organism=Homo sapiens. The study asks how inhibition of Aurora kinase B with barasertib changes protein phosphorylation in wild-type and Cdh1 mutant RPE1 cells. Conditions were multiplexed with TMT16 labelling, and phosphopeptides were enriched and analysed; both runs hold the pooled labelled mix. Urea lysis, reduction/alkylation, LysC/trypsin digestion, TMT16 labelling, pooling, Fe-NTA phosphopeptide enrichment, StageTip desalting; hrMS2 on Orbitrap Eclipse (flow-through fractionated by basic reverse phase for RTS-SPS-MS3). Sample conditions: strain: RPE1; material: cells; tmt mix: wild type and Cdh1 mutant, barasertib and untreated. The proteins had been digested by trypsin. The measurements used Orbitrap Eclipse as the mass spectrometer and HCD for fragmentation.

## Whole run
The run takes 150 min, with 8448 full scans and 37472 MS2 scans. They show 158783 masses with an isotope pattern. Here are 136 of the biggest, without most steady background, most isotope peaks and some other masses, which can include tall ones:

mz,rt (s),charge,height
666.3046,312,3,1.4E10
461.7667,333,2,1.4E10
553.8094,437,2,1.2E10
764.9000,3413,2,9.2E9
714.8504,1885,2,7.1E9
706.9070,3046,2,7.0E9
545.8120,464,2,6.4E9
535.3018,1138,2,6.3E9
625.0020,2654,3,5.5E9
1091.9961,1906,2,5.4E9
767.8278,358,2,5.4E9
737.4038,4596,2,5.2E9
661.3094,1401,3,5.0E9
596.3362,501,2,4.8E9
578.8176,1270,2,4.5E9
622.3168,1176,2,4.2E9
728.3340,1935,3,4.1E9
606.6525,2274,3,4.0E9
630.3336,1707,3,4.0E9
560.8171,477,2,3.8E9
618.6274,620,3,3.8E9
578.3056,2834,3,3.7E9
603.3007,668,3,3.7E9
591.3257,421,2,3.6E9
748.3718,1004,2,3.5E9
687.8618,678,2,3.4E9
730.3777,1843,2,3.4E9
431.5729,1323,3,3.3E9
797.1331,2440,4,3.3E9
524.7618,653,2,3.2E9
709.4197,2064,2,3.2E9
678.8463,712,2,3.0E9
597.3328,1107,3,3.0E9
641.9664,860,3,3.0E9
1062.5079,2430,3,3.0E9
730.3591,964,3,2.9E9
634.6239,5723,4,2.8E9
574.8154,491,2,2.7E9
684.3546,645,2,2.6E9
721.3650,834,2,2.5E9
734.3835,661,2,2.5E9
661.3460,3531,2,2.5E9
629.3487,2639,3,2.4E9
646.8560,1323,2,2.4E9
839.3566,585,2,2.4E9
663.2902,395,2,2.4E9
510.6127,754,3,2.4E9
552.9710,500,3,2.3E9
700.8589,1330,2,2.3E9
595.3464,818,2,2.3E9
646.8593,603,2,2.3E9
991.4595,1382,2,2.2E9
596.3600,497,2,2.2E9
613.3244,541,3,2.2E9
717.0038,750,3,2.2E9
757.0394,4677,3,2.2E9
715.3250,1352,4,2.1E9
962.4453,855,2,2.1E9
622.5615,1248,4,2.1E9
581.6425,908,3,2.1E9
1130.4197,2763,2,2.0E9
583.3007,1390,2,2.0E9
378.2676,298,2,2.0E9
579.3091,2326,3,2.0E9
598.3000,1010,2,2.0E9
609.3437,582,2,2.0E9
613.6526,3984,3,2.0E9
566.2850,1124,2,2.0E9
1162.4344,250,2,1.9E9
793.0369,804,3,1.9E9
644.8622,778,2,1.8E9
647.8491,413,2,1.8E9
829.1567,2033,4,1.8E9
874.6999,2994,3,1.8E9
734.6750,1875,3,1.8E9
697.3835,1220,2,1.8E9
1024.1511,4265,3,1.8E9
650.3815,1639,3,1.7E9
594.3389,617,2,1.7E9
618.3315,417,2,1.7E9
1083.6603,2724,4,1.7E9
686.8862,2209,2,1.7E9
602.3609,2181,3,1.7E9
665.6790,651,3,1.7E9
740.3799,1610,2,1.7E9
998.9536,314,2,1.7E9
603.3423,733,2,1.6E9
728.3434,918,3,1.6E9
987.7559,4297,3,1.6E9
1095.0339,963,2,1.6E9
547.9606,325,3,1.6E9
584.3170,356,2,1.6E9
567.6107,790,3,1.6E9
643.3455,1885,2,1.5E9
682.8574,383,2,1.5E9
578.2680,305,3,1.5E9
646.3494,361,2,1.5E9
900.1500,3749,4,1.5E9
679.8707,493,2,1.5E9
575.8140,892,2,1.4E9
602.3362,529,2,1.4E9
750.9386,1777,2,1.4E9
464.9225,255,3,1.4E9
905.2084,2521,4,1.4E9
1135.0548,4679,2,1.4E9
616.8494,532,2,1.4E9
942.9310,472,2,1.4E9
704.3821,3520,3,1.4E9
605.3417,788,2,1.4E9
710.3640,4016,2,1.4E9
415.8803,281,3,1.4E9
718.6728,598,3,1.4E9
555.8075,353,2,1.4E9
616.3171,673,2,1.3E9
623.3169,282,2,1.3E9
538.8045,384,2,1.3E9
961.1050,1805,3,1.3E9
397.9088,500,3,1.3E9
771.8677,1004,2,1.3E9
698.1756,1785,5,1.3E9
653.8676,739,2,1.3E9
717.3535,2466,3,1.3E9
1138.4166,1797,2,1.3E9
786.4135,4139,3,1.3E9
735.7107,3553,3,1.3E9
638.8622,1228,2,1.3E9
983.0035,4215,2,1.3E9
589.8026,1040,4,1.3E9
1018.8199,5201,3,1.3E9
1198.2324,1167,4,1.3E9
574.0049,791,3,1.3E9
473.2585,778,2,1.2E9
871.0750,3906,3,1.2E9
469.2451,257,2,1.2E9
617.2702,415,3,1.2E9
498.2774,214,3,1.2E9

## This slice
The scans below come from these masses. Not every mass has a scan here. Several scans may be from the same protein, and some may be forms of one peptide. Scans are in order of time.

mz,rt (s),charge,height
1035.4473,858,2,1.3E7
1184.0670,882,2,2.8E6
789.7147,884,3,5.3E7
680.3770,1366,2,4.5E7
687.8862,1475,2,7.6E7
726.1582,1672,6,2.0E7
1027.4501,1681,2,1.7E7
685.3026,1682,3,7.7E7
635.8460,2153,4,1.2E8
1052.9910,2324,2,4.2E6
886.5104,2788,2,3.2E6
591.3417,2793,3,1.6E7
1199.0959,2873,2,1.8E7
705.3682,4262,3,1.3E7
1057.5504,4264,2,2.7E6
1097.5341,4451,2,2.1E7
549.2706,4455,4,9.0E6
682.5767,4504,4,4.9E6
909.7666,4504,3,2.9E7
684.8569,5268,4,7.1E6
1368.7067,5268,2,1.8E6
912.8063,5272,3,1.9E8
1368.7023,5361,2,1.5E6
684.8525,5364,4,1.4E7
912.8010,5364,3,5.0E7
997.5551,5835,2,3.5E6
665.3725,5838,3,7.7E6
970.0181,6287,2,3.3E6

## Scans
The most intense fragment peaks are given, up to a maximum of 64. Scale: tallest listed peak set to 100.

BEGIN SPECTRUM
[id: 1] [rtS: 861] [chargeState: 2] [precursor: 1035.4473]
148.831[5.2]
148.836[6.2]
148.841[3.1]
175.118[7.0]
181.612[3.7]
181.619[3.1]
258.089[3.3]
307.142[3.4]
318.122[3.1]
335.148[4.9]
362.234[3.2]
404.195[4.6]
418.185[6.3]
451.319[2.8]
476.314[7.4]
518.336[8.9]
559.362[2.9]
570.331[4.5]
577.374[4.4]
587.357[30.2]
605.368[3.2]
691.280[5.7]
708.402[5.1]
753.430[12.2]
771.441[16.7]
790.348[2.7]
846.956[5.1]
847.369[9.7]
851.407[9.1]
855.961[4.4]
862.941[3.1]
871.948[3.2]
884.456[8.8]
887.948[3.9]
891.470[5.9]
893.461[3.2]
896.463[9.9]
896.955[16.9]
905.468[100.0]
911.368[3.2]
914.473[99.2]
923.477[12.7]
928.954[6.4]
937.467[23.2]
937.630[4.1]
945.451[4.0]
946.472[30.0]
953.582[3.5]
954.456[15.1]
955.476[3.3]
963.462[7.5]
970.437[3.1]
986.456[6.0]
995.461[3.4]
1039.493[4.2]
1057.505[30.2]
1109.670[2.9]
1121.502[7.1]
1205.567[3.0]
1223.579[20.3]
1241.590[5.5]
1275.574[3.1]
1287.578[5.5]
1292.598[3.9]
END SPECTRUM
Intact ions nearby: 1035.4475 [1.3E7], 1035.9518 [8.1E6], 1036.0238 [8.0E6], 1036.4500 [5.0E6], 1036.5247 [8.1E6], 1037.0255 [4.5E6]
Peptide matches:
- [TMTpro]-GRS[Phospho]PS[Phospho]PIGVGSEM[Oxidation]C[Carbamidomethyl]R (confidence 0.90)
Protein: Microtubule cross-linking factor 1 (MTCL1, Q9Y4B5)
Fragment ions:
m/z 175.118: y1
m/z 335.148: y2
m/z 911.368: y8
m/z 1121.502: y10
m/z 362.234: b1
m/z 518.336: b2
m/z 318.122: y2-NH3
m/z 418.185: y3-CH4SO
m/z 691.280: y6-CH4SO
m/z 790.348: y7-CH4SO
m/z 847.369: y8-CH4SO
m/z 1057.505: y10-CH4SO
m/z 1287.578: y12-H3PO4
m/z 587.357: b3-H3PO4
m/z 851.407: b5-H3PO4
m/z 986.456: precursor-H3PO4++

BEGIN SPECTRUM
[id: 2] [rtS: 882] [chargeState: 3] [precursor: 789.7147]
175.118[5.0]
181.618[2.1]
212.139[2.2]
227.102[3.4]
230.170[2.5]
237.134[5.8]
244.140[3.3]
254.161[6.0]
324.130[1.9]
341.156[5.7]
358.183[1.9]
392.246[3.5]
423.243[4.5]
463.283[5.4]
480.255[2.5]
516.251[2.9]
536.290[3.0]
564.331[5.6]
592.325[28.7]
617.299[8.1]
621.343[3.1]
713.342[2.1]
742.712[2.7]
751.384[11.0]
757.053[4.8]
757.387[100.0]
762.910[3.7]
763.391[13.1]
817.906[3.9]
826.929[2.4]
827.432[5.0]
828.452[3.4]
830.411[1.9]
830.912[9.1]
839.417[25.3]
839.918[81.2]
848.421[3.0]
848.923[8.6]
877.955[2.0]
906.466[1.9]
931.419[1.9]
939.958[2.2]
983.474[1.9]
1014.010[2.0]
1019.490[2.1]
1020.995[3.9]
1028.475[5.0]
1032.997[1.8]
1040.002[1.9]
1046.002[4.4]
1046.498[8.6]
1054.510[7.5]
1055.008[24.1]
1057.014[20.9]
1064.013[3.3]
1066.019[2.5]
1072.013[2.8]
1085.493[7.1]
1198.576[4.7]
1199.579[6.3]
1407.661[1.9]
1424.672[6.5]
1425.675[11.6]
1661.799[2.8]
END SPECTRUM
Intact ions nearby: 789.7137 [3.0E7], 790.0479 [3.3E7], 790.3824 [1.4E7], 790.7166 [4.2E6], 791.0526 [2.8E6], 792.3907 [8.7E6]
Peptide matches:
- [TMTpro]-SAEPRPELGPGQETGTNS[Phospho]R (confidence 0.95)
Protein: Microtubule cross-linking factor 1 (MTCL1, Q9Y4B5)
Fragment ions:
m/z 175.118: y1
m/z 392.246: b1
m/z 463.283: b2
m/z 592.325: b3
m/z 423.243: b5++
m/z 536.290: b7++
m/z 621.343: b9++
m/z 826.929: b13++
m/z 244.140: y2-H3PO4
m/z 358.183: y3-H3PO4
m/z 516.251: y5-H3PO4
m/z 617.299: y6-H3PO4
m/z 931.419: y9-H3PO4
m/z 1028.475: y10-H3PO4
m/z 1085.493: y11-H3PO4
m/z 1198.576: y12-H3PO4
m/z 1424.672: y14-H3PO4
m/z 839.417: y16-H3PO4++
m/z 828.452: b5-NH3
m/z 564.331: a3
m/z 757.053: precursor-H3PO4+++
m/z 480.255: int EPRP
m/z 1199.579: y12-H3PO4 M+1

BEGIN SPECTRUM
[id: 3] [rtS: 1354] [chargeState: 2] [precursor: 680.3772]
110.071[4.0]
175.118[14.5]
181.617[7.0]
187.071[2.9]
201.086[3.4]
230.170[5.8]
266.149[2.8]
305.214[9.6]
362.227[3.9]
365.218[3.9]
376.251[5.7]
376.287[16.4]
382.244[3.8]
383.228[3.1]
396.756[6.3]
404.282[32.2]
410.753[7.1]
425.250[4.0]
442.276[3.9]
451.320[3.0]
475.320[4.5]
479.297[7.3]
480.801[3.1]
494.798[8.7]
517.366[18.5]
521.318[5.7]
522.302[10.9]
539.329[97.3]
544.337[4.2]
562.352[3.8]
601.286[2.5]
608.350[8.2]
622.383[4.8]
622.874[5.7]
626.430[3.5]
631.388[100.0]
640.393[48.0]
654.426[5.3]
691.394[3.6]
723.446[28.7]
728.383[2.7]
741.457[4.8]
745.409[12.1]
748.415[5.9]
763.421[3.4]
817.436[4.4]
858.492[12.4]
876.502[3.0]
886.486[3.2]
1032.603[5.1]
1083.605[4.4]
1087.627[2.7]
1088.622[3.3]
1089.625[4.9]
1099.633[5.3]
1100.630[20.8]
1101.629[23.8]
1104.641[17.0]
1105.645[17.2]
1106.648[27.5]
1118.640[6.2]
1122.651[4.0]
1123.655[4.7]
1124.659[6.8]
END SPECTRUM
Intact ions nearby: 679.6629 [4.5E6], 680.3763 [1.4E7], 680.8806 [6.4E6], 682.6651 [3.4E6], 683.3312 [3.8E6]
Peptide matches:
- [TMTpro]-VLHS[Phospho]PPAVR (confidence 0.99)
Protein: Microtubule cross-linking factor 1 (MTCL1, Q9Y4B5)
Fragment ions:
m/z 175.118: y1
m/z 442.276: y4
m/z 539.329: y5
m/z 404.282: b1
m/z 517.366: b2
m/z 654.426: b3
m/z 425.250: y4-NH3
m/z 522.302: y5-NH3
m/z 608.350: y6-H3PO4
m/z 745.409: y7-H3PO4
m/z 858.492: y8-H3PO4
m/z 723.446: b4-H3PO4
m/z 362.227: b4-H3PO4++
m/z 410.753: b5-H3PO4++
m/z 494.798: b7-H3PO4++
m/z 544.337: b8-H3PO4++
m/z 376.287: a1
m/z 626.430: a3
m/z 631.388: precursor-H3PO4++
m/z 266.149: int PPA
m/z 365.218: int PPAV
m/z 110.071: immonium H
m/z 305.214: tag ion

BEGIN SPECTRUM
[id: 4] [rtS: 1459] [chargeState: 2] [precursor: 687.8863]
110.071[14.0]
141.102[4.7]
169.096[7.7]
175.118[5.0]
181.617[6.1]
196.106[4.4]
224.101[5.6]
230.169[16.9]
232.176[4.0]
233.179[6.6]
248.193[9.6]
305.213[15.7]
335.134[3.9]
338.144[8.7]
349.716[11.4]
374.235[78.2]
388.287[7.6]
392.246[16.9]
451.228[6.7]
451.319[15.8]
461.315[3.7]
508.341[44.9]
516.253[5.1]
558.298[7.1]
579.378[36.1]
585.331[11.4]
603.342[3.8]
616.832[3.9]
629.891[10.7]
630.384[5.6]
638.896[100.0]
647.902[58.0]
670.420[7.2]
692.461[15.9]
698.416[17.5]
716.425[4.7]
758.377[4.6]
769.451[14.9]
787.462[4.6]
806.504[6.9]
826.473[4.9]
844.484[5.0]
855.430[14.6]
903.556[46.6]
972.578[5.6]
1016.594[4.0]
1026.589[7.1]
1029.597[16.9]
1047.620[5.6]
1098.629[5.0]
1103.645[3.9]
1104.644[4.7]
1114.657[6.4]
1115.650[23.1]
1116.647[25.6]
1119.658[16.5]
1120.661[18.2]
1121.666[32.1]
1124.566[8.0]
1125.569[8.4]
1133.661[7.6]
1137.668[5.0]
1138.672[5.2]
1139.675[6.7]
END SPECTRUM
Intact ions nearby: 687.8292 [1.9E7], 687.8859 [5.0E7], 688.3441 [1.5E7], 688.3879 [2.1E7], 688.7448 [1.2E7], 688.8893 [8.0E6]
Peptide matches:
- [TMTpro]-S[Phospho]PNLAGK[TMTpro] (confidence 0.99)
Protein: Microtubule cross-linking factor 1 (MTCL1, Q9Y4B5)
Fragment ions:
m/z 451.319: y1
m/z 508.341: y2
m/z 579.378: y3
m/z 692.461: y4
m/z 806.504: y5
m/z 903.556: y6
m/z 585.331: b3-H3PO4
m/z 698.416: b4-H3PO4
m/z 769.451: b5-H3PO4
m/z 826.473: b6-H3PO4
m/z 638.896: precursor-H3PO4++
m/z 305.213: tag ion

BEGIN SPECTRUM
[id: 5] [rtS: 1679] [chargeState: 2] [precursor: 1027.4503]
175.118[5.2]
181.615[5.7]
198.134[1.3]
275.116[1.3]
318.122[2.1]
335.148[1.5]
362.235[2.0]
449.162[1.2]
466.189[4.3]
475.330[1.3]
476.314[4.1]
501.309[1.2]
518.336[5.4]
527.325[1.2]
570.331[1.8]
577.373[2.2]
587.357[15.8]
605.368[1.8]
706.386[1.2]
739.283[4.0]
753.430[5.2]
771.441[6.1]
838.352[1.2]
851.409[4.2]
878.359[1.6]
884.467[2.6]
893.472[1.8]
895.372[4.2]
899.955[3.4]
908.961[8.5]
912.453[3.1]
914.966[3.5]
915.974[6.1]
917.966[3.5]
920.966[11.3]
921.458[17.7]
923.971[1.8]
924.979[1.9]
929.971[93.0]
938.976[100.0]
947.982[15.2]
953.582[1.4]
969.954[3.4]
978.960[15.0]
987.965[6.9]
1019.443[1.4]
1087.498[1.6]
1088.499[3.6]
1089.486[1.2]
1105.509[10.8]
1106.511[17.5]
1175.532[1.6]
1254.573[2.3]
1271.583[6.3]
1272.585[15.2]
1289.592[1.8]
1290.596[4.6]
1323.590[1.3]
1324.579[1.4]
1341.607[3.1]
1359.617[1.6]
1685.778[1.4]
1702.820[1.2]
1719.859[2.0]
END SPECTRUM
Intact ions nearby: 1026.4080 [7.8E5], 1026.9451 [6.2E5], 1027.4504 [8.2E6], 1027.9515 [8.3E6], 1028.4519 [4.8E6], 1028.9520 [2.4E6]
Compared with scan 1, this peptide measures about 15.99 Da lighter. Shared peaks include scan 1's b1, b2, y1 and y2. Moved by the same mass: scan 1's y8 to 895.372, y10 to 1105.509.
Peptide matches:
- [TMTpro]-GRS[Phospho]PS[Phospho]PIGVGSEMC[Carbamidomethyl]R (confidence 0.99)
Protein: Microtubule cross-linking factor 1 (MTCL1, Q9Y4B5)
Fragment ions:
m/z 175.118: y1
m/z 335.148: y2
m/z 466.189: y3
m/z 739.283: y6
m/z 838.352: y7
m/z 895.372: y8
m/z 1105.509: y10
m/z 362.235: b1
m/z 518.336: b2
m/z 318.122: y2-NH3
m/z 449.162: y3-NH3
m/z 1087.498: y10-H2O
m/z 1271.583: y12-H3PO4
m/z 501.309: b2-NH3
m/z 587.357: b3-H3PO4
m/z 851.409: b5-H3PO4

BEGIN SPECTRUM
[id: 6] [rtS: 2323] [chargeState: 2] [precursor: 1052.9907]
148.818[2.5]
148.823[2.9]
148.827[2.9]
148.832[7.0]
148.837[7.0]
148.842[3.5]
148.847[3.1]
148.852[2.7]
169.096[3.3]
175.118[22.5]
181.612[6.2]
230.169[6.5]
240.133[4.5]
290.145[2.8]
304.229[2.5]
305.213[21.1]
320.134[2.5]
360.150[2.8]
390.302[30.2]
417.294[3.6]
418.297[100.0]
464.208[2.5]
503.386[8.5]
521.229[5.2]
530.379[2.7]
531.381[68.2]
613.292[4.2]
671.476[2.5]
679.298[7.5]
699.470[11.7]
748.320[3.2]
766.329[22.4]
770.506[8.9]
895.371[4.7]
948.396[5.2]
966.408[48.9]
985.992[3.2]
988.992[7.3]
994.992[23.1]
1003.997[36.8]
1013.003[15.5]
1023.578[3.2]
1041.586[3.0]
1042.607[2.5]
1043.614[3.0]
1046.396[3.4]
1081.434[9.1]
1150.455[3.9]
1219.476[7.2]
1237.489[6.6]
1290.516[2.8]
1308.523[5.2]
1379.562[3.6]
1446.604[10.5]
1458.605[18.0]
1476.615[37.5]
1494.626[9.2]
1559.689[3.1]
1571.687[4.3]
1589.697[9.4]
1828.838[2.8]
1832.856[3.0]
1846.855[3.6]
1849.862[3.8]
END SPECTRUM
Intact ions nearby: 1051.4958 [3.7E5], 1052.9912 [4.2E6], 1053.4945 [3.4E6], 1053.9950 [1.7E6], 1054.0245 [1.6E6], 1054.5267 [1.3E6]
Peptide matches:
- [TMTpro]-LLPAASS[Phospho]DAESGTGSSDR (confidence 0.65)
- [TMTpro]-LLPAAS[Phospho]SDAESGTGSSDR (confidence 0.30)
Protein: Microtubule cross-linking factor 1 (MTCL1, Q9Y4B5)
Fragment ions (best match):
m/z 175.118: y1
m/z 290.145: y2
m/z 464.208: y4
m/z 521.229: y5
m/z 679.298: y7
m/z 766.329: y8
m/z 895.371: y9
m/z 966.408: y10
m/z 1081.434: y11
m/z 418.297: b1
m/z 531.381: b2
m/z 699.470: b4
m/z 770.506: b5
m/z 360.150: y3-NH3
m/z 748.320: y8-H2O
m/z 948.396: y10-H2O
m/z 1150.455: y12-H3PO4
m/z 1237.489: y13-H3PO4
m/z 1308.523: y14-H3PO4
m/z 1379.562: y15-H3PO4
m/z 1476.615: y16-H3PO4
m/z 1589.697: y17-H3PO4
m/z 1041.586: b8-H3PO4
m/z 390.302: a1
m/z 503.386: a2
m/z 671.476: a4
m/z 1003.997: precursor-H3PO4++
m/z 169.096: int PA
m/z 240.133: int PAA
m/z 305.213: tag ion

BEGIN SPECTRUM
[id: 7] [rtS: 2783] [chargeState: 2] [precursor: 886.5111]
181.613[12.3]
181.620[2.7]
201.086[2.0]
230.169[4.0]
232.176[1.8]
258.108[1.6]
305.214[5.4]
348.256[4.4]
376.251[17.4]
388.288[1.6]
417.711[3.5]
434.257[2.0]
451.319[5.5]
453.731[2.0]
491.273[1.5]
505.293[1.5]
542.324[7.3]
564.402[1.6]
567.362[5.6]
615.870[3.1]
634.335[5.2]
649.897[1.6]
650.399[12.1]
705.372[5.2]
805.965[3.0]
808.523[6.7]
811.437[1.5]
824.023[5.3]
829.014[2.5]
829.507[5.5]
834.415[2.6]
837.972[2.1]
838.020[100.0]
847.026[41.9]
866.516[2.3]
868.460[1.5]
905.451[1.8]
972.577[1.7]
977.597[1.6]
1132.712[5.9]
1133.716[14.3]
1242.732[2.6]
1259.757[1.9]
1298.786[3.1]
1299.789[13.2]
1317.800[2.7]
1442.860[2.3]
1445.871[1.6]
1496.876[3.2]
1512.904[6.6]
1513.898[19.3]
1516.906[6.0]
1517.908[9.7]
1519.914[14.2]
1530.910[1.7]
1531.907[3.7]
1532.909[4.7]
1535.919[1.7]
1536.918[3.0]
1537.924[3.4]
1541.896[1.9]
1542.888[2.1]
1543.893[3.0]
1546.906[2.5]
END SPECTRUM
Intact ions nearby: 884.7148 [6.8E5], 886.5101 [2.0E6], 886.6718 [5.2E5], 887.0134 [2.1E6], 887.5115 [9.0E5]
Peptide matches:
- [TMTpro]-APS[Phospho]PARPFLK[TMTpro] (confidence 0.90)
Protein: Microtubule cross-linking factor 1 (MTCL1, Q9Y4B5)
Fragment ions:
m/z 451.319: y1
m/z 564.402: y2
m/z 808.523: y4
m/z 1132.712: y7
m/z 376.251: b1
m/z 1298.786: y9-H3PO4
m/z 649.897: y9-H3PO4++
m/z 542.324: b3-H3PO4
m/z 866.516: b6-H3PO4
m/z 348.256: a1
m/z 305.214: tag ion

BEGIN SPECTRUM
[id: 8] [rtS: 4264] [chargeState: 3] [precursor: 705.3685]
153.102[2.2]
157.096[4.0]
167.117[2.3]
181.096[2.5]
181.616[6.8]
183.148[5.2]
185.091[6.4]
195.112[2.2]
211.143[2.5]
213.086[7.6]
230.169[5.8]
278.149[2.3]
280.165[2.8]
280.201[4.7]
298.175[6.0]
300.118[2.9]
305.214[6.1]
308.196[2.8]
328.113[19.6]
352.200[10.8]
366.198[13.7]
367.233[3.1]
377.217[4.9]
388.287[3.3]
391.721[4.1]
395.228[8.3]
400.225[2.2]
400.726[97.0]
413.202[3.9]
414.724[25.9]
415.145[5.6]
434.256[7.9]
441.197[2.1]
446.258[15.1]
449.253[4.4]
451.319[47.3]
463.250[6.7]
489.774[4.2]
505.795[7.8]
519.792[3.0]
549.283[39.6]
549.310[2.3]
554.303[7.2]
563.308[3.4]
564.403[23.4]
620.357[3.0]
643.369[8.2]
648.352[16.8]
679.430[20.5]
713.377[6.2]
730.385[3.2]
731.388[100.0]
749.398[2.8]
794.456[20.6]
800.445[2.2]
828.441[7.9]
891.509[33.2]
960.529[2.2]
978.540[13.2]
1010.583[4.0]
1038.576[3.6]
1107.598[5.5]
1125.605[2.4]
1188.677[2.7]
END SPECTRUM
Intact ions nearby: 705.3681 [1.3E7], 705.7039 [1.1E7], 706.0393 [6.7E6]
Peptide matches:
- [TMTpro]-EDVT[Phospho]PPLSPDDLK[TMTpro] (confidence 0.99)
Protein: Microtubule cross-linking factor 1 (MTCL1, Q9Y4B5)
Fragment ions:
m/z 451.319: y1
m/z 564.403: y2
m/z 679.430: y3
m/z 794.456: y4
m/z 891.509: y5
m/z 446.258: y5++
m/z 978.540: y6
m/z 489.774: y6++
m/z 1188.677: y8
m/z 643.369: y9++
m/z 434.256: b1
m/z 549.283: b2
m/z 648.352: b3
m/z 960.529: y6-H2O
m/z 731.388: b4-H3PO4
m/z 828.441: b5-H3PO4
m/z 1038.576: b7-H3PO4
m/z 1125.605: b8-H3PO4
m/z 620.357: a3
m/z 157.096: int SP-CO
m/z 167.117: int PP-CO
m/z 183.148: int PL-CO
m/z 185.091: int SP
m/z 195.112: int PP
m/z 211.143: int PL
m/z 213.086: int PD
m/z 280.165: int PLS-H2O
m/z 298.175: int PLS
m/z 300.118: int SPD
m/z 308.196: int PPL
m/z 328.113: int PDD
m/z 395.228: int PPLS
m/z 413.202: int LSPD
m/z 415.145: int SPDD
m/z 441.197: int PDDL
m/z 305.214: tag ion

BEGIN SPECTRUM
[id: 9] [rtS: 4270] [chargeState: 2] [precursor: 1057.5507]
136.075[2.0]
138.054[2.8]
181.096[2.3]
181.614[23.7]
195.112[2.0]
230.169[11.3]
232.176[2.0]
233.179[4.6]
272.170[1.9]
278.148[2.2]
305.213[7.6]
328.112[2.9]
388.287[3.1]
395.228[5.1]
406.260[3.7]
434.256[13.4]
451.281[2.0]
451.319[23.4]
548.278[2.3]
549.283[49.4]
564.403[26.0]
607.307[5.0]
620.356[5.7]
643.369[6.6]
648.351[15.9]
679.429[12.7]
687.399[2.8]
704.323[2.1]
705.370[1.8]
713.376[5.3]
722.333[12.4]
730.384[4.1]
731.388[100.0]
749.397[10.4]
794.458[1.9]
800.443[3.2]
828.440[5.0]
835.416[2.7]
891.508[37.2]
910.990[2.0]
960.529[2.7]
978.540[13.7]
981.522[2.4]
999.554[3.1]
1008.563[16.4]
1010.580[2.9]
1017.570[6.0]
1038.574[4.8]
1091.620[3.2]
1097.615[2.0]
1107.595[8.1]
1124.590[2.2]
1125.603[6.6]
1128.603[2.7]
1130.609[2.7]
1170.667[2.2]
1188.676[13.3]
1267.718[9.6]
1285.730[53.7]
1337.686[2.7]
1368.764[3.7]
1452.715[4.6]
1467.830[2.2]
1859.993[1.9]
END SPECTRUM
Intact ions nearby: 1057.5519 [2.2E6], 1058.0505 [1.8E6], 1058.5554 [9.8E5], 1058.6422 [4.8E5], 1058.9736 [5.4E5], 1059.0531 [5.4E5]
The same neutral mass as scan 8, at another charge and at about the same time. The peaks in common include that scan's y1, y2, y3, y4, y5, y6, y8 and y9++.
Peptide matches:
- [TMTpro]-EDVT[Phospho]PPLSPDDLK[TMTpro] (confidence 0.99)
Protein: Microtubule cross-linking factor 1 (MTCL1, Q9Y4B5)
Fragment ions:
m/z 451.319: y1
m/z 564.403: y2
m/z 679.429: y3
m/z 794.458: y4
m/z 891.508: y5
m/z 978.540: y6
m/z 1091.620: y7
m/z 1188.676: y8
m/z 1285.730: y9
m/z 643.369: y9++
m/z 434.256: b1
m/z 549.283: b2
m/z 648.351: b3
m/z 960.529: y6-H2O
m/z 1170.667: y8-H2O
m/z 1267.718: y9-H2O
m/z 1368.764: y10-H3PO4
m/z 1467.830: y11-H3PO4
m/z 731.388: b4-H3PO4
m/z 828.440: b5-H3PO4
m/z 1038.574: b7-H3PO4
m/z 1125.603: b8-H3PO4
m/z 1337.686: b10-H3PO4
m/z 1452.715: b11-H3PO4
m/z 406.260: a1
m/z 620.356: a3
m/z 1008.563: precursor-H3PO4++
m/z 195.112: int PP
m/z 328.112: int PDD
m/z 395.228: int PPLS
m/z 607.307: int PPLSPD
m/z 305.213: tag ion

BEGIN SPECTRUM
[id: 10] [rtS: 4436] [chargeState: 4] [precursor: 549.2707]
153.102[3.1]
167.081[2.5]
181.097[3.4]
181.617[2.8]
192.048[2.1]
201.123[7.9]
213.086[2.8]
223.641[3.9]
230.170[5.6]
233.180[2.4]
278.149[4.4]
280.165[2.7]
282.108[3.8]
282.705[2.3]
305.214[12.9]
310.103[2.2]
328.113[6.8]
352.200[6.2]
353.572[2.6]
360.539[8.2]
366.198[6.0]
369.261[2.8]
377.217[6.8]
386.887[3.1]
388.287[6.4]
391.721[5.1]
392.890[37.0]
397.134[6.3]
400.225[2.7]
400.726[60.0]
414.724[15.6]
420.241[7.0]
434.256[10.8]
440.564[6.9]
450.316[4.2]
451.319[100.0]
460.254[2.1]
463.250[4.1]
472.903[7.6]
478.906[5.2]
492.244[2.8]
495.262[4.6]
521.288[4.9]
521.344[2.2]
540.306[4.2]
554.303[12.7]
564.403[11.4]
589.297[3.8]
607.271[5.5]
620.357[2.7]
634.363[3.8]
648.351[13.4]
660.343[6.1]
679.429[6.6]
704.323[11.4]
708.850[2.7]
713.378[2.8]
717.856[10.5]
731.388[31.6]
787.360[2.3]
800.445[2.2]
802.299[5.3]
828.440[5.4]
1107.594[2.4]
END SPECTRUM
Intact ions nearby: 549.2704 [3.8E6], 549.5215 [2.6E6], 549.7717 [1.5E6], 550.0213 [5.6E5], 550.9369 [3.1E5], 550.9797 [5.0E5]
Compared with scan 9, the neutral mass is about 79.97 Da heavier. Recurring here: that scan's b1, b3, y1, y2 and y3.
Peptide matches:
- [TMTpro]-EDVT[Phospho]PPLS[Phospho]PDDLK[TMTpro] (confidence 0.99)
Protein: Microtubule cross-linking factor 1 (MTCL1, Q9Y4B5)
Fragment ions:
m/z 451.319: y1
m/z 564.403: y2
m/z 282.705: y2++
m/z 679.429: y3
m/z 434.256: b1
m/z 648.351: b3
m/z 634.363: y9-H3PO4++
m/z 731.388: b4-H3PO4
m/z 828.440: b5-H3PO4
m/z 521.288: a2
m/z 620.357: a3
m/z 328.113: int PDD
m/z 305.214: tag ion

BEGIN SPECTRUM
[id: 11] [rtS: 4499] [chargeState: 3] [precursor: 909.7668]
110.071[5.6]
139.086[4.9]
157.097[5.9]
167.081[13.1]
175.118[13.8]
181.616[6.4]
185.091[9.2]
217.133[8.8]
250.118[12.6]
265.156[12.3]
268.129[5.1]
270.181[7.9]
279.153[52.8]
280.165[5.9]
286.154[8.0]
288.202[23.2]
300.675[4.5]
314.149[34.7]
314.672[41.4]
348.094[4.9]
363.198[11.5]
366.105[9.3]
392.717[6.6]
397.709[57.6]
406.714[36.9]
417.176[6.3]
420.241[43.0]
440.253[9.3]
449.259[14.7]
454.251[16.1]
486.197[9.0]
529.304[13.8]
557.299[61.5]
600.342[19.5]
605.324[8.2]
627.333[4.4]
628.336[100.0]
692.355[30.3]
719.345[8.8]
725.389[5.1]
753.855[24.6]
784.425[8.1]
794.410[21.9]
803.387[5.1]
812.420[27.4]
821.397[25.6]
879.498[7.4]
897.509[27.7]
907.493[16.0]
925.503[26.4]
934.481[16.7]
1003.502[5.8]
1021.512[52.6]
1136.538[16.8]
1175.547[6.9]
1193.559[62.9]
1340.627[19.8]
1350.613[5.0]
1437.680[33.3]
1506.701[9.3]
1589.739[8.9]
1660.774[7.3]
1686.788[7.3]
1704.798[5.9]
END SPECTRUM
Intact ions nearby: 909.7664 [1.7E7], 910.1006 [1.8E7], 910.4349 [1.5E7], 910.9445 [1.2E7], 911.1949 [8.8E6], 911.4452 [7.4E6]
Peptide matches:
- [TMTpro]-DHAPSIPTS[Phospho]PFGDSLESSTELR (confidence 0.98)
Protein: Microtubule cross-linking factor 1 (MTCL1, Q9Y4B5)
Fragment ions:
m/z 175.118: y1
m/z 288.202: y2
m/z 605.324: y5
m/z 692.355: y6
m/z 821.397: y7
m/z 934.481: y8
m/z 1021.512: y9
m/z 1136.538: y10
m/z 1193.559: y11
m/z 1340.627: y12
m/z 1437.680: y13
m/z 719.345: y13++
m/z 420.241: b1
m/z 557.299: b2
m/z 279.153: b2++
m/z 628.336: b3
m/z 314.672: b3++
m/z 725.389: b4
m/z 363.198: b4++
m/z 812.420: b5
m/z 406.714: b5++
m/z 925.503: b6
m/z 803.387: y7-H2O
m/z 1003.502: y9-H2O
m/z 1175.547: y11-H2O
m/z 1506.701: y14-H3PO4
m/z 753.855: y14-H3PO4++
m/z 1704.798: y16-H3PO4
m/z 794.410: b5-H2O
m/z 397.709: b5-H2O++
m/z 907.493: b6-H2O
m/z 454.251: b6-H2O++
m/z 529.304: a2
m/z 600.342: a3
m/z 784.425: a5
m/z 897.509: a6
m/z 157.097: int PS-CO
m/z 167.081: int PS-H2O
m/z 185.091: int PS
m/z 348.094: int PTS[Phospho]-H2O
m/z 366.105: int PTS[Phospho]
m/z 417.176: int PFGD
m/z 110.071: immonium H

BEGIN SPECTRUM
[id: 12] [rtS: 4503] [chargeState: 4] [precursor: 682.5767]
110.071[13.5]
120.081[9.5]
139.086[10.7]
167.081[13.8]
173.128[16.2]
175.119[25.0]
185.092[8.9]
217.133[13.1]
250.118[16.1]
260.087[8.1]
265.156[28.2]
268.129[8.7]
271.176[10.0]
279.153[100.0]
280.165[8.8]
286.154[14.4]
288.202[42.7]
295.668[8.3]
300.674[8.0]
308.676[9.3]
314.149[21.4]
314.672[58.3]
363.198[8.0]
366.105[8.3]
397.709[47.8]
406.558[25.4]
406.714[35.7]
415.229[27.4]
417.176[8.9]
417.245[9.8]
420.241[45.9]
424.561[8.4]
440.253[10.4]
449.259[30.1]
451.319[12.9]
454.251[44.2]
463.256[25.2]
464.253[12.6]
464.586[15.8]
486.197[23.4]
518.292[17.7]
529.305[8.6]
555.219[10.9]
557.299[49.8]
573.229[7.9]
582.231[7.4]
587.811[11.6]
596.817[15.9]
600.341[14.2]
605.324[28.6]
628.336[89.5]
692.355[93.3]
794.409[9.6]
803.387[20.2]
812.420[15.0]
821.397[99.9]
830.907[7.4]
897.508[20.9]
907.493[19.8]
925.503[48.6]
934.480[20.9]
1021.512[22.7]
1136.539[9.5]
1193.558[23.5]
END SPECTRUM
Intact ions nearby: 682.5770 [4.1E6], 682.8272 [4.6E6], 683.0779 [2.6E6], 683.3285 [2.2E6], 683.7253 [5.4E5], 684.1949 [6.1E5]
The same neutral mass as scan 11, at another charge and at about the same time. Shared peaks include that scan's y2, y5, y6, y7, y8, y9, y10 and y11.
Peptide matches:
- [TMTpro]-DHAPSIPTS[Phospho]PFGDSLESSTELR (confidence 0.90)
- [TMTpro]-DHAPSIPT[Phospho]SPFGDSLESSTELR (confidence 0.10)
Protein: Microtubule cross-linking factor 1 (MTCL1, Q9Y4B5)
Fragment ions (best match):
m/z 175.119: y1
m/z 288.202: y2
m/z 417.245: y3
m/z 518.292: y4
m/z 605.324: y5
m/z 692.355: y6
m/z 821.397: y7
m/z 934.480: y8
m/z 1021.512: y9
m/z 1136.539: y10
m/z 1193.558: y11
m/z 420.241: b1
m/z 557.299: b2
m/z 279.153: b2++
m/z 628.336: b3
m/z 314.672: b3++
m/z 363.198: b4++
m/z 812.420: b5
m/z 406.714: b5++
m/z 925.503: b6
m/z 463.256: b6++
m/z 271.176: y2-NH3
m/z 803.387: y7-H2O
m/z 794.409: b5-H2O
m/z 397.709: b5-H2O++
m/z 907.493: b6-H2O
m/z 454.251: b6-H2O++
m/z 596.817: b9-H3PO4++
m/z 529.305: a2
m/z 600.341: a3
m/z 897.508: a6
m/z 167.081: int PS-H2O
m/z 185.092: int PS
m/z 260.087: int GDS
m/z 366.105: int PTS[Phospho]
m/z 417.176: int PFGD
m/z 110.071: immonium H
m/z 120.081: immonium F

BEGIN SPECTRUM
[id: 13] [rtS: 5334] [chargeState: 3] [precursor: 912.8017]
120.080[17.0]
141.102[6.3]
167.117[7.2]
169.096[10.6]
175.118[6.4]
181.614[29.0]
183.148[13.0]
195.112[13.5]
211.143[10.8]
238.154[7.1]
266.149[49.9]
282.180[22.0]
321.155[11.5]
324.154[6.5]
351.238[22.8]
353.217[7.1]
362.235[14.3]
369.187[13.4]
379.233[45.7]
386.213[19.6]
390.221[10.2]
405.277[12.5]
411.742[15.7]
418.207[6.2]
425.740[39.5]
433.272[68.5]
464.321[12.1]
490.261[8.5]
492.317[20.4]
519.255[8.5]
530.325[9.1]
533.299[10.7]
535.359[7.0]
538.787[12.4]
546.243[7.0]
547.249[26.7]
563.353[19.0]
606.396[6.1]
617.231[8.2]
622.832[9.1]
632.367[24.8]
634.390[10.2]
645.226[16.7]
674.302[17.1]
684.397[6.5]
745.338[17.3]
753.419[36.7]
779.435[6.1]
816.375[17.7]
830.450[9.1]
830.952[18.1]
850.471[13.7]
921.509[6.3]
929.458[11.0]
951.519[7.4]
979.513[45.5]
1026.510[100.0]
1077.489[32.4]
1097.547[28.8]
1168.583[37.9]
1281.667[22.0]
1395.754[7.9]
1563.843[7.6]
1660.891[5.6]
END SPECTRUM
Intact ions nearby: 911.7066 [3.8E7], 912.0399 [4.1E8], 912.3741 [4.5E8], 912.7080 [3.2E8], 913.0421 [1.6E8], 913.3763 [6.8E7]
Peptide matches:
- [TMTpro]-GAPPGS[Phospho]PEPPALLAAPLAAGAC[Carbamidomethyl]PGGR (confidence 0.99)
Protein: Microtubule cross-linking factor 1 (MTCL1, Q9Y4B5)
Fragment ions:
m/z 175.118: y1
m/z 386.213: y4
m/z 546.243: y5
m/z 674.302: y7
m/z 745.338: y8
m/z 816.375: y9
m/z 929.458: y10
m/z 1026.510: y11
m/z 1097.547: y12
m/z 1168.583: y13
m/z 1281.667: y14
m/z 830.450: y18++
m/z 362.235: b1
m/z 433.272: b2
m/z 530.325: b3
m/z 684.397: b5
m/z 1077.489: b8
m/z 369.187: y4-NH3
m/z 753.419: b6-H3PO4
m/z 850.471: b7-H3PO4
m/z 979.513: b8-H3PO4
m/z 405.277: a2
m/z 141.102: int AP-CO
m/z 167.117: int PP-CO
m/z 169.096: int AP
m/z 183.148: int PL-CO
m/z 195.112: int PP
m/z 211.143: int PL
m/z 266.149: int APP
m/z 282.180: int PAL
m/z 324.154: int PEP
m/z 353.217: int LAAP
m/z 379.233: int PPAL
m/z 492.317: int PPALL
m/z 563.353: int PPALLA
m/z 645.226: int PPGS[Phospho]PE
m/z 830.952: y18++ M+1

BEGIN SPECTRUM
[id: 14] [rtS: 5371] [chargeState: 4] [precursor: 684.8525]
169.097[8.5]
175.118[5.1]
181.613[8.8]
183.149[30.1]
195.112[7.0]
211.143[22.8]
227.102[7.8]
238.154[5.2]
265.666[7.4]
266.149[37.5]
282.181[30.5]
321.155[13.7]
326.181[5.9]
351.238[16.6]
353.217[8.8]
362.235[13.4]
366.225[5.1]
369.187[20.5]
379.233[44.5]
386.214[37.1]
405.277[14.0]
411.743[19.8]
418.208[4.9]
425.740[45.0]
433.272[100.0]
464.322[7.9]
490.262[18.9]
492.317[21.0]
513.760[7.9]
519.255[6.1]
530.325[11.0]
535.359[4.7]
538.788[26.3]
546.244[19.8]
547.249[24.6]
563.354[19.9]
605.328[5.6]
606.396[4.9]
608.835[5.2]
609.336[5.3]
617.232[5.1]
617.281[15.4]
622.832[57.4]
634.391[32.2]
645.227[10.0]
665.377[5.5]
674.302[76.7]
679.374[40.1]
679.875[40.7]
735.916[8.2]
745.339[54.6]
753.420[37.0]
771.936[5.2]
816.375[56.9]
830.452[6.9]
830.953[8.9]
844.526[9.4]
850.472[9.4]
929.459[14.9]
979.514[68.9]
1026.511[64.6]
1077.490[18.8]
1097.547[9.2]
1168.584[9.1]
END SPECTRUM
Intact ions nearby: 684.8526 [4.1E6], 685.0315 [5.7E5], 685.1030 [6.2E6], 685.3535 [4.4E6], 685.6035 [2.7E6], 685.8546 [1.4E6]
Same neutral mass as scan 13, in a different charge state. Recurring here: that scan's y7, y8, y9, y10, y11, y12, y13 and y18++.
Peptide matches:
- [TMTpro]-GAPPGS[Phospho]PEPPALLAAPLAAGAC[Carbamidomethyl]PGGR (confidence 0.99)
Protein: Microtubule cross-linking factor 1 (MTCL1, Q9Y4B5)
Fragment ions:
m/z 175.118: y1
m/z 386.214: y4
m/z 546.244: y5
m/z 617.281: y6
m/z 674.302: y7
m/z 745.339: y8
m/z 816.375: y9
m/z 929.459: y10
m/z 1026.511: y11
m/z 513.760: y11++
m/z 1097.547: y12
m/z 1168.584: y13
m/z 830.452: y18++
m/z 362.235: b1
m/z 433.272: b2
m/z 530.325: b3
m/z 1077.490: b8
m/z 369.187: y4-NH3
m/z 753.420: b6-H3PO4
m/z 850.472: b7-H3PO4
m/z 979.514: b8-H3PO4
m/z 405.277: a2
m/z 169.097: int AP
m/z 183.149: int PL-CO
m/z 195.112: int PP
m/z 211.143: int PL
m/z 227.102: int PE
m/z 266.149: int APP
m/z 282.181: int PAL
m/z 353.217: int LAAP
m/z 379.233: int PPAL
m/z 492.317: int PPALL
m/z 563.354: int PPALLA
m/z 605.328: int PEPPAL
m/z 645.227: int PPGS[Phospho]PE
m/z 830.953: y18++ M+1

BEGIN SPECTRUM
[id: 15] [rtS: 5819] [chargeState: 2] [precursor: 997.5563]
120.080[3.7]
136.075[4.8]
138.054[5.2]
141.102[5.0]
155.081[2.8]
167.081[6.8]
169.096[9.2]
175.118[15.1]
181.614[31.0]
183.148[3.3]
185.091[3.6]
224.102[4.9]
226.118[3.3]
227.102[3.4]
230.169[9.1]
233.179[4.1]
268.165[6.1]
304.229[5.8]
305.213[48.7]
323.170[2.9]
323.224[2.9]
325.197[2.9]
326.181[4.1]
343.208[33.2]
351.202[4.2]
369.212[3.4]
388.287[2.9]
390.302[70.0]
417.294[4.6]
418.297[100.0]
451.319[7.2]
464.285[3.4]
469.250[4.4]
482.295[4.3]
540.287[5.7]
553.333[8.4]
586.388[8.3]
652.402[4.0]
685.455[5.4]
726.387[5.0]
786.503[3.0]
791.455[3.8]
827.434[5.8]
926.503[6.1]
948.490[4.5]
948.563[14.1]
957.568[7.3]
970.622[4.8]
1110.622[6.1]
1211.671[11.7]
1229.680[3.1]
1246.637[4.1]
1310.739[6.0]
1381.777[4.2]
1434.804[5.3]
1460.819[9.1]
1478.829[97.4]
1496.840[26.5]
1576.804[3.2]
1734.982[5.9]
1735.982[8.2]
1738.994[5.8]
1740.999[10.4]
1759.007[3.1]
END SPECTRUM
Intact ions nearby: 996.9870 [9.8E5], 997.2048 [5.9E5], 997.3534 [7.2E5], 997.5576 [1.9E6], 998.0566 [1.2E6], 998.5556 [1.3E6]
Peptide matches:
- [TMTpro]-IPAVTLAVTSVAGS[Phospho]PAR (confidence 0.99)
Protein: Microtubule cross-linking factor 1 (MTCL1, Q9Y4B5)
Fragment ions:
m/z 175.118: y1
m/z 343.208: y3
m/z 1576.804: y16
m/z 418.297: b1
m/z 586.388: b3
m/z 685.455: b4
m/z 786.503: b5
m/z 970.622: b7
m/z 325.197: y3-H2O
m/z 326.181: y3-NH3
m/z 469.250: y5-H3PO4
m/z 540.287: y6-H3PO4
m/z 726.387: y8-H3PO4
m/z 827.434: y9-H3PO4
m/z 926.503: y10-H3PO4
m/z 1110.622: y12-H3PO4
m/z 1211.671: y13-H3PO4
m/z 1310.739: y14-H3PO4
m/z 1381.777: y15-H3PO4
m/z 1478.829: y16-H3PO4
m/z 390.302: a1
m/z 948.563: precursor-H3PO4++
m/z 141.102: int PA-CO
m/z 169.096: int PA
m/z 268.165: int PAV
m/z 369.212: int PAVT
m/z 482.295: int PAVTL
m/z 553.333: int PAVTLA
m/z 305.213: tag ion

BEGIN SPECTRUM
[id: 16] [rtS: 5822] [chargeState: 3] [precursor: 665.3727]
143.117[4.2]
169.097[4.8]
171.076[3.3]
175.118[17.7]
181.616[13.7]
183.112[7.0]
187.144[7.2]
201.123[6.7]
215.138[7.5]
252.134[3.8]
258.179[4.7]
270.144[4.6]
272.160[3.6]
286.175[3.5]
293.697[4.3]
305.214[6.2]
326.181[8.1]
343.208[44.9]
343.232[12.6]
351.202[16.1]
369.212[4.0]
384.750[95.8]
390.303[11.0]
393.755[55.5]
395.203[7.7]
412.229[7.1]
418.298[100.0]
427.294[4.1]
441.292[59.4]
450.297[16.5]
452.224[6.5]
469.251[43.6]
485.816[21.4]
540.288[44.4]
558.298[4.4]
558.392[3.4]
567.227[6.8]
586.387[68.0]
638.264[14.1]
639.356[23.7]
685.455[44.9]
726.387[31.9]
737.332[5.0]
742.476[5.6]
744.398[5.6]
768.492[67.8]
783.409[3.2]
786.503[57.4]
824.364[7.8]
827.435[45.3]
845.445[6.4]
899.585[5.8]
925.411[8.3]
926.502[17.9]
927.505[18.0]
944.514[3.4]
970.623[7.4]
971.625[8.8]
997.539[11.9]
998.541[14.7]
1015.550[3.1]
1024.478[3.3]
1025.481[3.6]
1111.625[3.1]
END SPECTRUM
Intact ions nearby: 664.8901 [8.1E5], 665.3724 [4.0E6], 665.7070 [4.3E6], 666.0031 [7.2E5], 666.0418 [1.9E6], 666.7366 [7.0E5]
Same neutral mass as scan 15, in a different charge state and at about the same time. The peaks in common include that scan's b1, b3, b4, b5, b7, y1 and y3.
Peptide matches:
- [TMTpro]-IPAVTLAVTSVAGS[Phospho]PAR (confidence 0.99)
Protein: Microtubule cross-linking factor 1 (MTCL1, Q9Y4B5)
Fragment ions:
m/z 175.118: y1
m/z 343.208: y3
m/z 567.227: y5
m/z 638.264: y6
m/z 737.332: y7
m/z 824.364: y8
m/z 925.411: y9
m/z 1024.478: y10
m/z 418.298: b1
m/z 586.387: b3
m/z 685.455: b4
m/z 786.503: b5
m/z 899.585: b6
m/z 970.623: b7
m/z 326.181: y3-NH3
m/z 412.229: y4-H3PO4
m/z 469.251: y5-H3PO4
m/z 540.288: y6-H3PO4
m/z 639.356: y7-H3PO4
m/z 726.387: y8-H3PO4
m/z 827.435: y9-H3PO4
m/z 926.502: y10-H3PO4
m/z 997.539: y11-H3PO4
m/z 768.492: b5-H2O
m/z 390.303: a1
m/z 558.392: a3
m/z 169.097: int PA
m/z 183.112: int VT-H2O
m/z 187.144: int TL-CO
m/z 201.123: int VT
m/z 215.138: int TL
m/z 272.160: int AVT
m/z 286.175: int TLA
m/z 369.212: int PAVT
m/z 305.214: tag ion
m/z 927.505: y10-H3PO4 M+1
m/z 971.625: b7 M+1
m/z 998.541: y11-H3PO4 M+1
m/z 1025.481: y10 M+1

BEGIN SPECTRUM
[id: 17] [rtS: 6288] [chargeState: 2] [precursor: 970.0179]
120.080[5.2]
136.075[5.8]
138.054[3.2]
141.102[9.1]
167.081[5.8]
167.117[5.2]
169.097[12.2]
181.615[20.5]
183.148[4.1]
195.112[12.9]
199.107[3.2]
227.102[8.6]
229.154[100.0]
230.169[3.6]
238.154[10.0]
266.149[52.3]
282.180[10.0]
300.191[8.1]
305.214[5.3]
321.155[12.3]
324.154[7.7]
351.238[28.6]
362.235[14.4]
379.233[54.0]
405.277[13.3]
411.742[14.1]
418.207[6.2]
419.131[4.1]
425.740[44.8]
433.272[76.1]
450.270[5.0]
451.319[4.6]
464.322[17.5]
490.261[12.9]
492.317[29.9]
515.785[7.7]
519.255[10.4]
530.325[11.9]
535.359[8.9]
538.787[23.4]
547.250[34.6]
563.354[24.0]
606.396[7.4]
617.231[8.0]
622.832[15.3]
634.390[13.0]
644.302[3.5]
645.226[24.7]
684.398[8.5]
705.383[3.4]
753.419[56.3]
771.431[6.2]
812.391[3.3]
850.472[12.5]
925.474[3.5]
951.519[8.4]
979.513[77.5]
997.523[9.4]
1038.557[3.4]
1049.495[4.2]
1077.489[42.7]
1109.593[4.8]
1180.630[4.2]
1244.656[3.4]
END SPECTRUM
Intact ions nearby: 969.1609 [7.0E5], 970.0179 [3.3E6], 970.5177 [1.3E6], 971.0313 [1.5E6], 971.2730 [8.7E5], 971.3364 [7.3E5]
Compared with scan 14, this peptide measures about 797.36 Da lighter. Shared peaks include scan 14's b1, b2, b3 and b8. Moved by the same mass: that scan's y11 to 229.154 (y2 here), y12 to 300.191 (y3 here).
Peptide matches:
- [TMTpro]-GAPPGS[Phospho]PEPPALLAAPL (confidence 0.99)
Protein: Microtubule cross-linking factor 1 (MTCL1, Q9Y4B5)
Fragment ions:
m/z 229.154: y2
m/z 300.191: y3
m/z 362.235: b1
m/z 433.272: b2
m/z 530.325: b3
m/z 684.398: b5
m/z 1077.489: b8
m/z 282.180: y3-H2O
m/z 753.419: b6-H3PO4
m/z 850.472: b7-H3PO4
m/z 979.513: b8-H3PO4
m/z 1244.656: b11-H3PO4
m/z 405.277: a2
m/z 1049.495: a8
m/z 266.149: int APP
m/z 324.154: int PEP
m/z 379.233: int PPAL
m/z 419.131: int PPGS[Phospho]
m/z 492.317: int PPALL
m/z 563.354: int PPALLA
m/z 645.226: int PPGS[Phospho]PE
m/z 305.214: tag ion

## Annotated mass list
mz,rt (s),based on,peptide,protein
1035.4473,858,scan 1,[TMTpro]-GRS[Phospho]PS[Phospho]PIGVGSEM[Oxidation]C[Carbamidomethyl]R,MTCL1
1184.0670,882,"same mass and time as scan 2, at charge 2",[TMTpro]-SAEPRPELGPGQETGTNS[Phospho]R,MTCL1
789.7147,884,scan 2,[TMTpro]-SAEPRPELGPGQETGTNS[Phospho]R,MTCL1
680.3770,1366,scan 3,[TMTpro]-VLHS[Phospho]PPAVR,MTCL1
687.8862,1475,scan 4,[TMTpro]-S[Phospho]PNLAGK[TMTpro],MTCL1
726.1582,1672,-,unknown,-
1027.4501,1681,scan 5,[TMTpro]-GRS[Phospho]PS[Phospho]PIGVGSEMC[Carbamidomethyl]R,MTCL1
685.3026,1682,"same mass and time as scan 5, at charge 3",[TMTpro]-GRS[Phospho]PS[Phospho]PIGVGSEMC[Carbamidomethyl]R,MTCL1
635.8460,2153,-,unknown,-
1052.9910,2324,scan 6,[TMTpro]-LLPAASS[Phospho]DAESGTGSSDR (site uncertain),MTCL1
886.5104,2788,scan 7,[TMTpro]-APS[Phospho]PARPFLK[TMTpro],MTCL1
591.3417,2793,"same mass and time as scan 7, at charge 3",[TMTpro]-APS[Phospho]PARPFLK[TMTpro],MTCL1
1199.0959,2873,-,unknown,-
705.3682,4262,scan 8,[TMTpro]-EDVT[Phospho]PPLSPDDLK[TMTpro],MTCL1
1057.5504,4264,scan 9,[TMTpro]-EDVT[Phospho]PPLSPDDLK[TMTpro],MTCL1
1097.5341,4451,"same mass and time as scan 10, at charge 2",[TMTpro]-EDVT[Phospho]PPLS[Phospho]PDDLK[TMTpro],MTCL1
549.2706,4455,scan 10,[TMTpro]-EDVT[Phospho]PPLS[Phospho]PDDLK[TMTpro],MTCL1
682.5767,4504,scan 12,[TMTpro]-DHAPSIPTS[Phospho]PFGDSLESSTELR (site uncertain),MTCL1
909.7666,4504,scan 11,[TMTpro]-DHAPSIPTS[Phospho]PFGDSLESSTELR,MTCL1
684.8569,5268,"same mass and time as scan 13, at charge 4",[TMTpro]-GAPPGS[Phospho]PEPPALLAAPLAAGAC[Carbamidomethyl]PGGR,MTCL1
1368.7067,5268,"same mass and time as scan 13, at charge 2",[TMTpro]-GAPPGS[Phospho]PEPPALLAAPLAAGAC[Carbamidomethyl]PGGR,MTCL1
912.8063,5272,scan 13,[TMTpro]-GAPPGS[Phospho]PEPPALLAAPLAAGAC[Carbamidomethyl]PGGR,MTCL1
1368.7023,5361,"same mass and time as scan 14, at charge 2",[TMTpro]-GAPPGS[Phospho]PEPPALLAAPLAAGAC[Carbamidomethyl]PGGR,MTCL1
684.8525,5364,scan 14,[TMTpro]-GAPPGS[Phospho]PEPPALLAAPLAAGAC[Carbamidomethyl]PGGR,MTCL1
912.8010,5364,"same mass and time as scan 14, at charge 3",[TMTpro]-GAPPGS[Phospho]PEPPALLAAPLAAGAC[Carbamidomethyl]PGGR,MTCL1
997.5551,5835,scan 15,[TMTpro]-IPAVTLAVTSVAGS[Phospho]PAR,MTCL1
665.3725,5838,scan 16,[TMTpro]-IPAVTLAVTSVAGS[Phospho]PAR,MTCL1
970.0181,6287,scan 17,[TMTpro]-GAPPGS[Phospho]PEPPALLAAPL,MTCL1

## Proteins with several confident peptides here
- Scans 1, 2, 3, 4, 5, 6, 7, 8, 9, 10, 11, 12, 13, 14, 15, 16 and 17: 11 peptides of Microtubule cross-linking factor 1 (MTCL1, Q9Y4B5). These scans cover residues 41-50, 77-83, 183-199, 226-243, 258-283, 614-635, 1414-1426, 1511-1519 and 1791-1824 of its 1905 residues.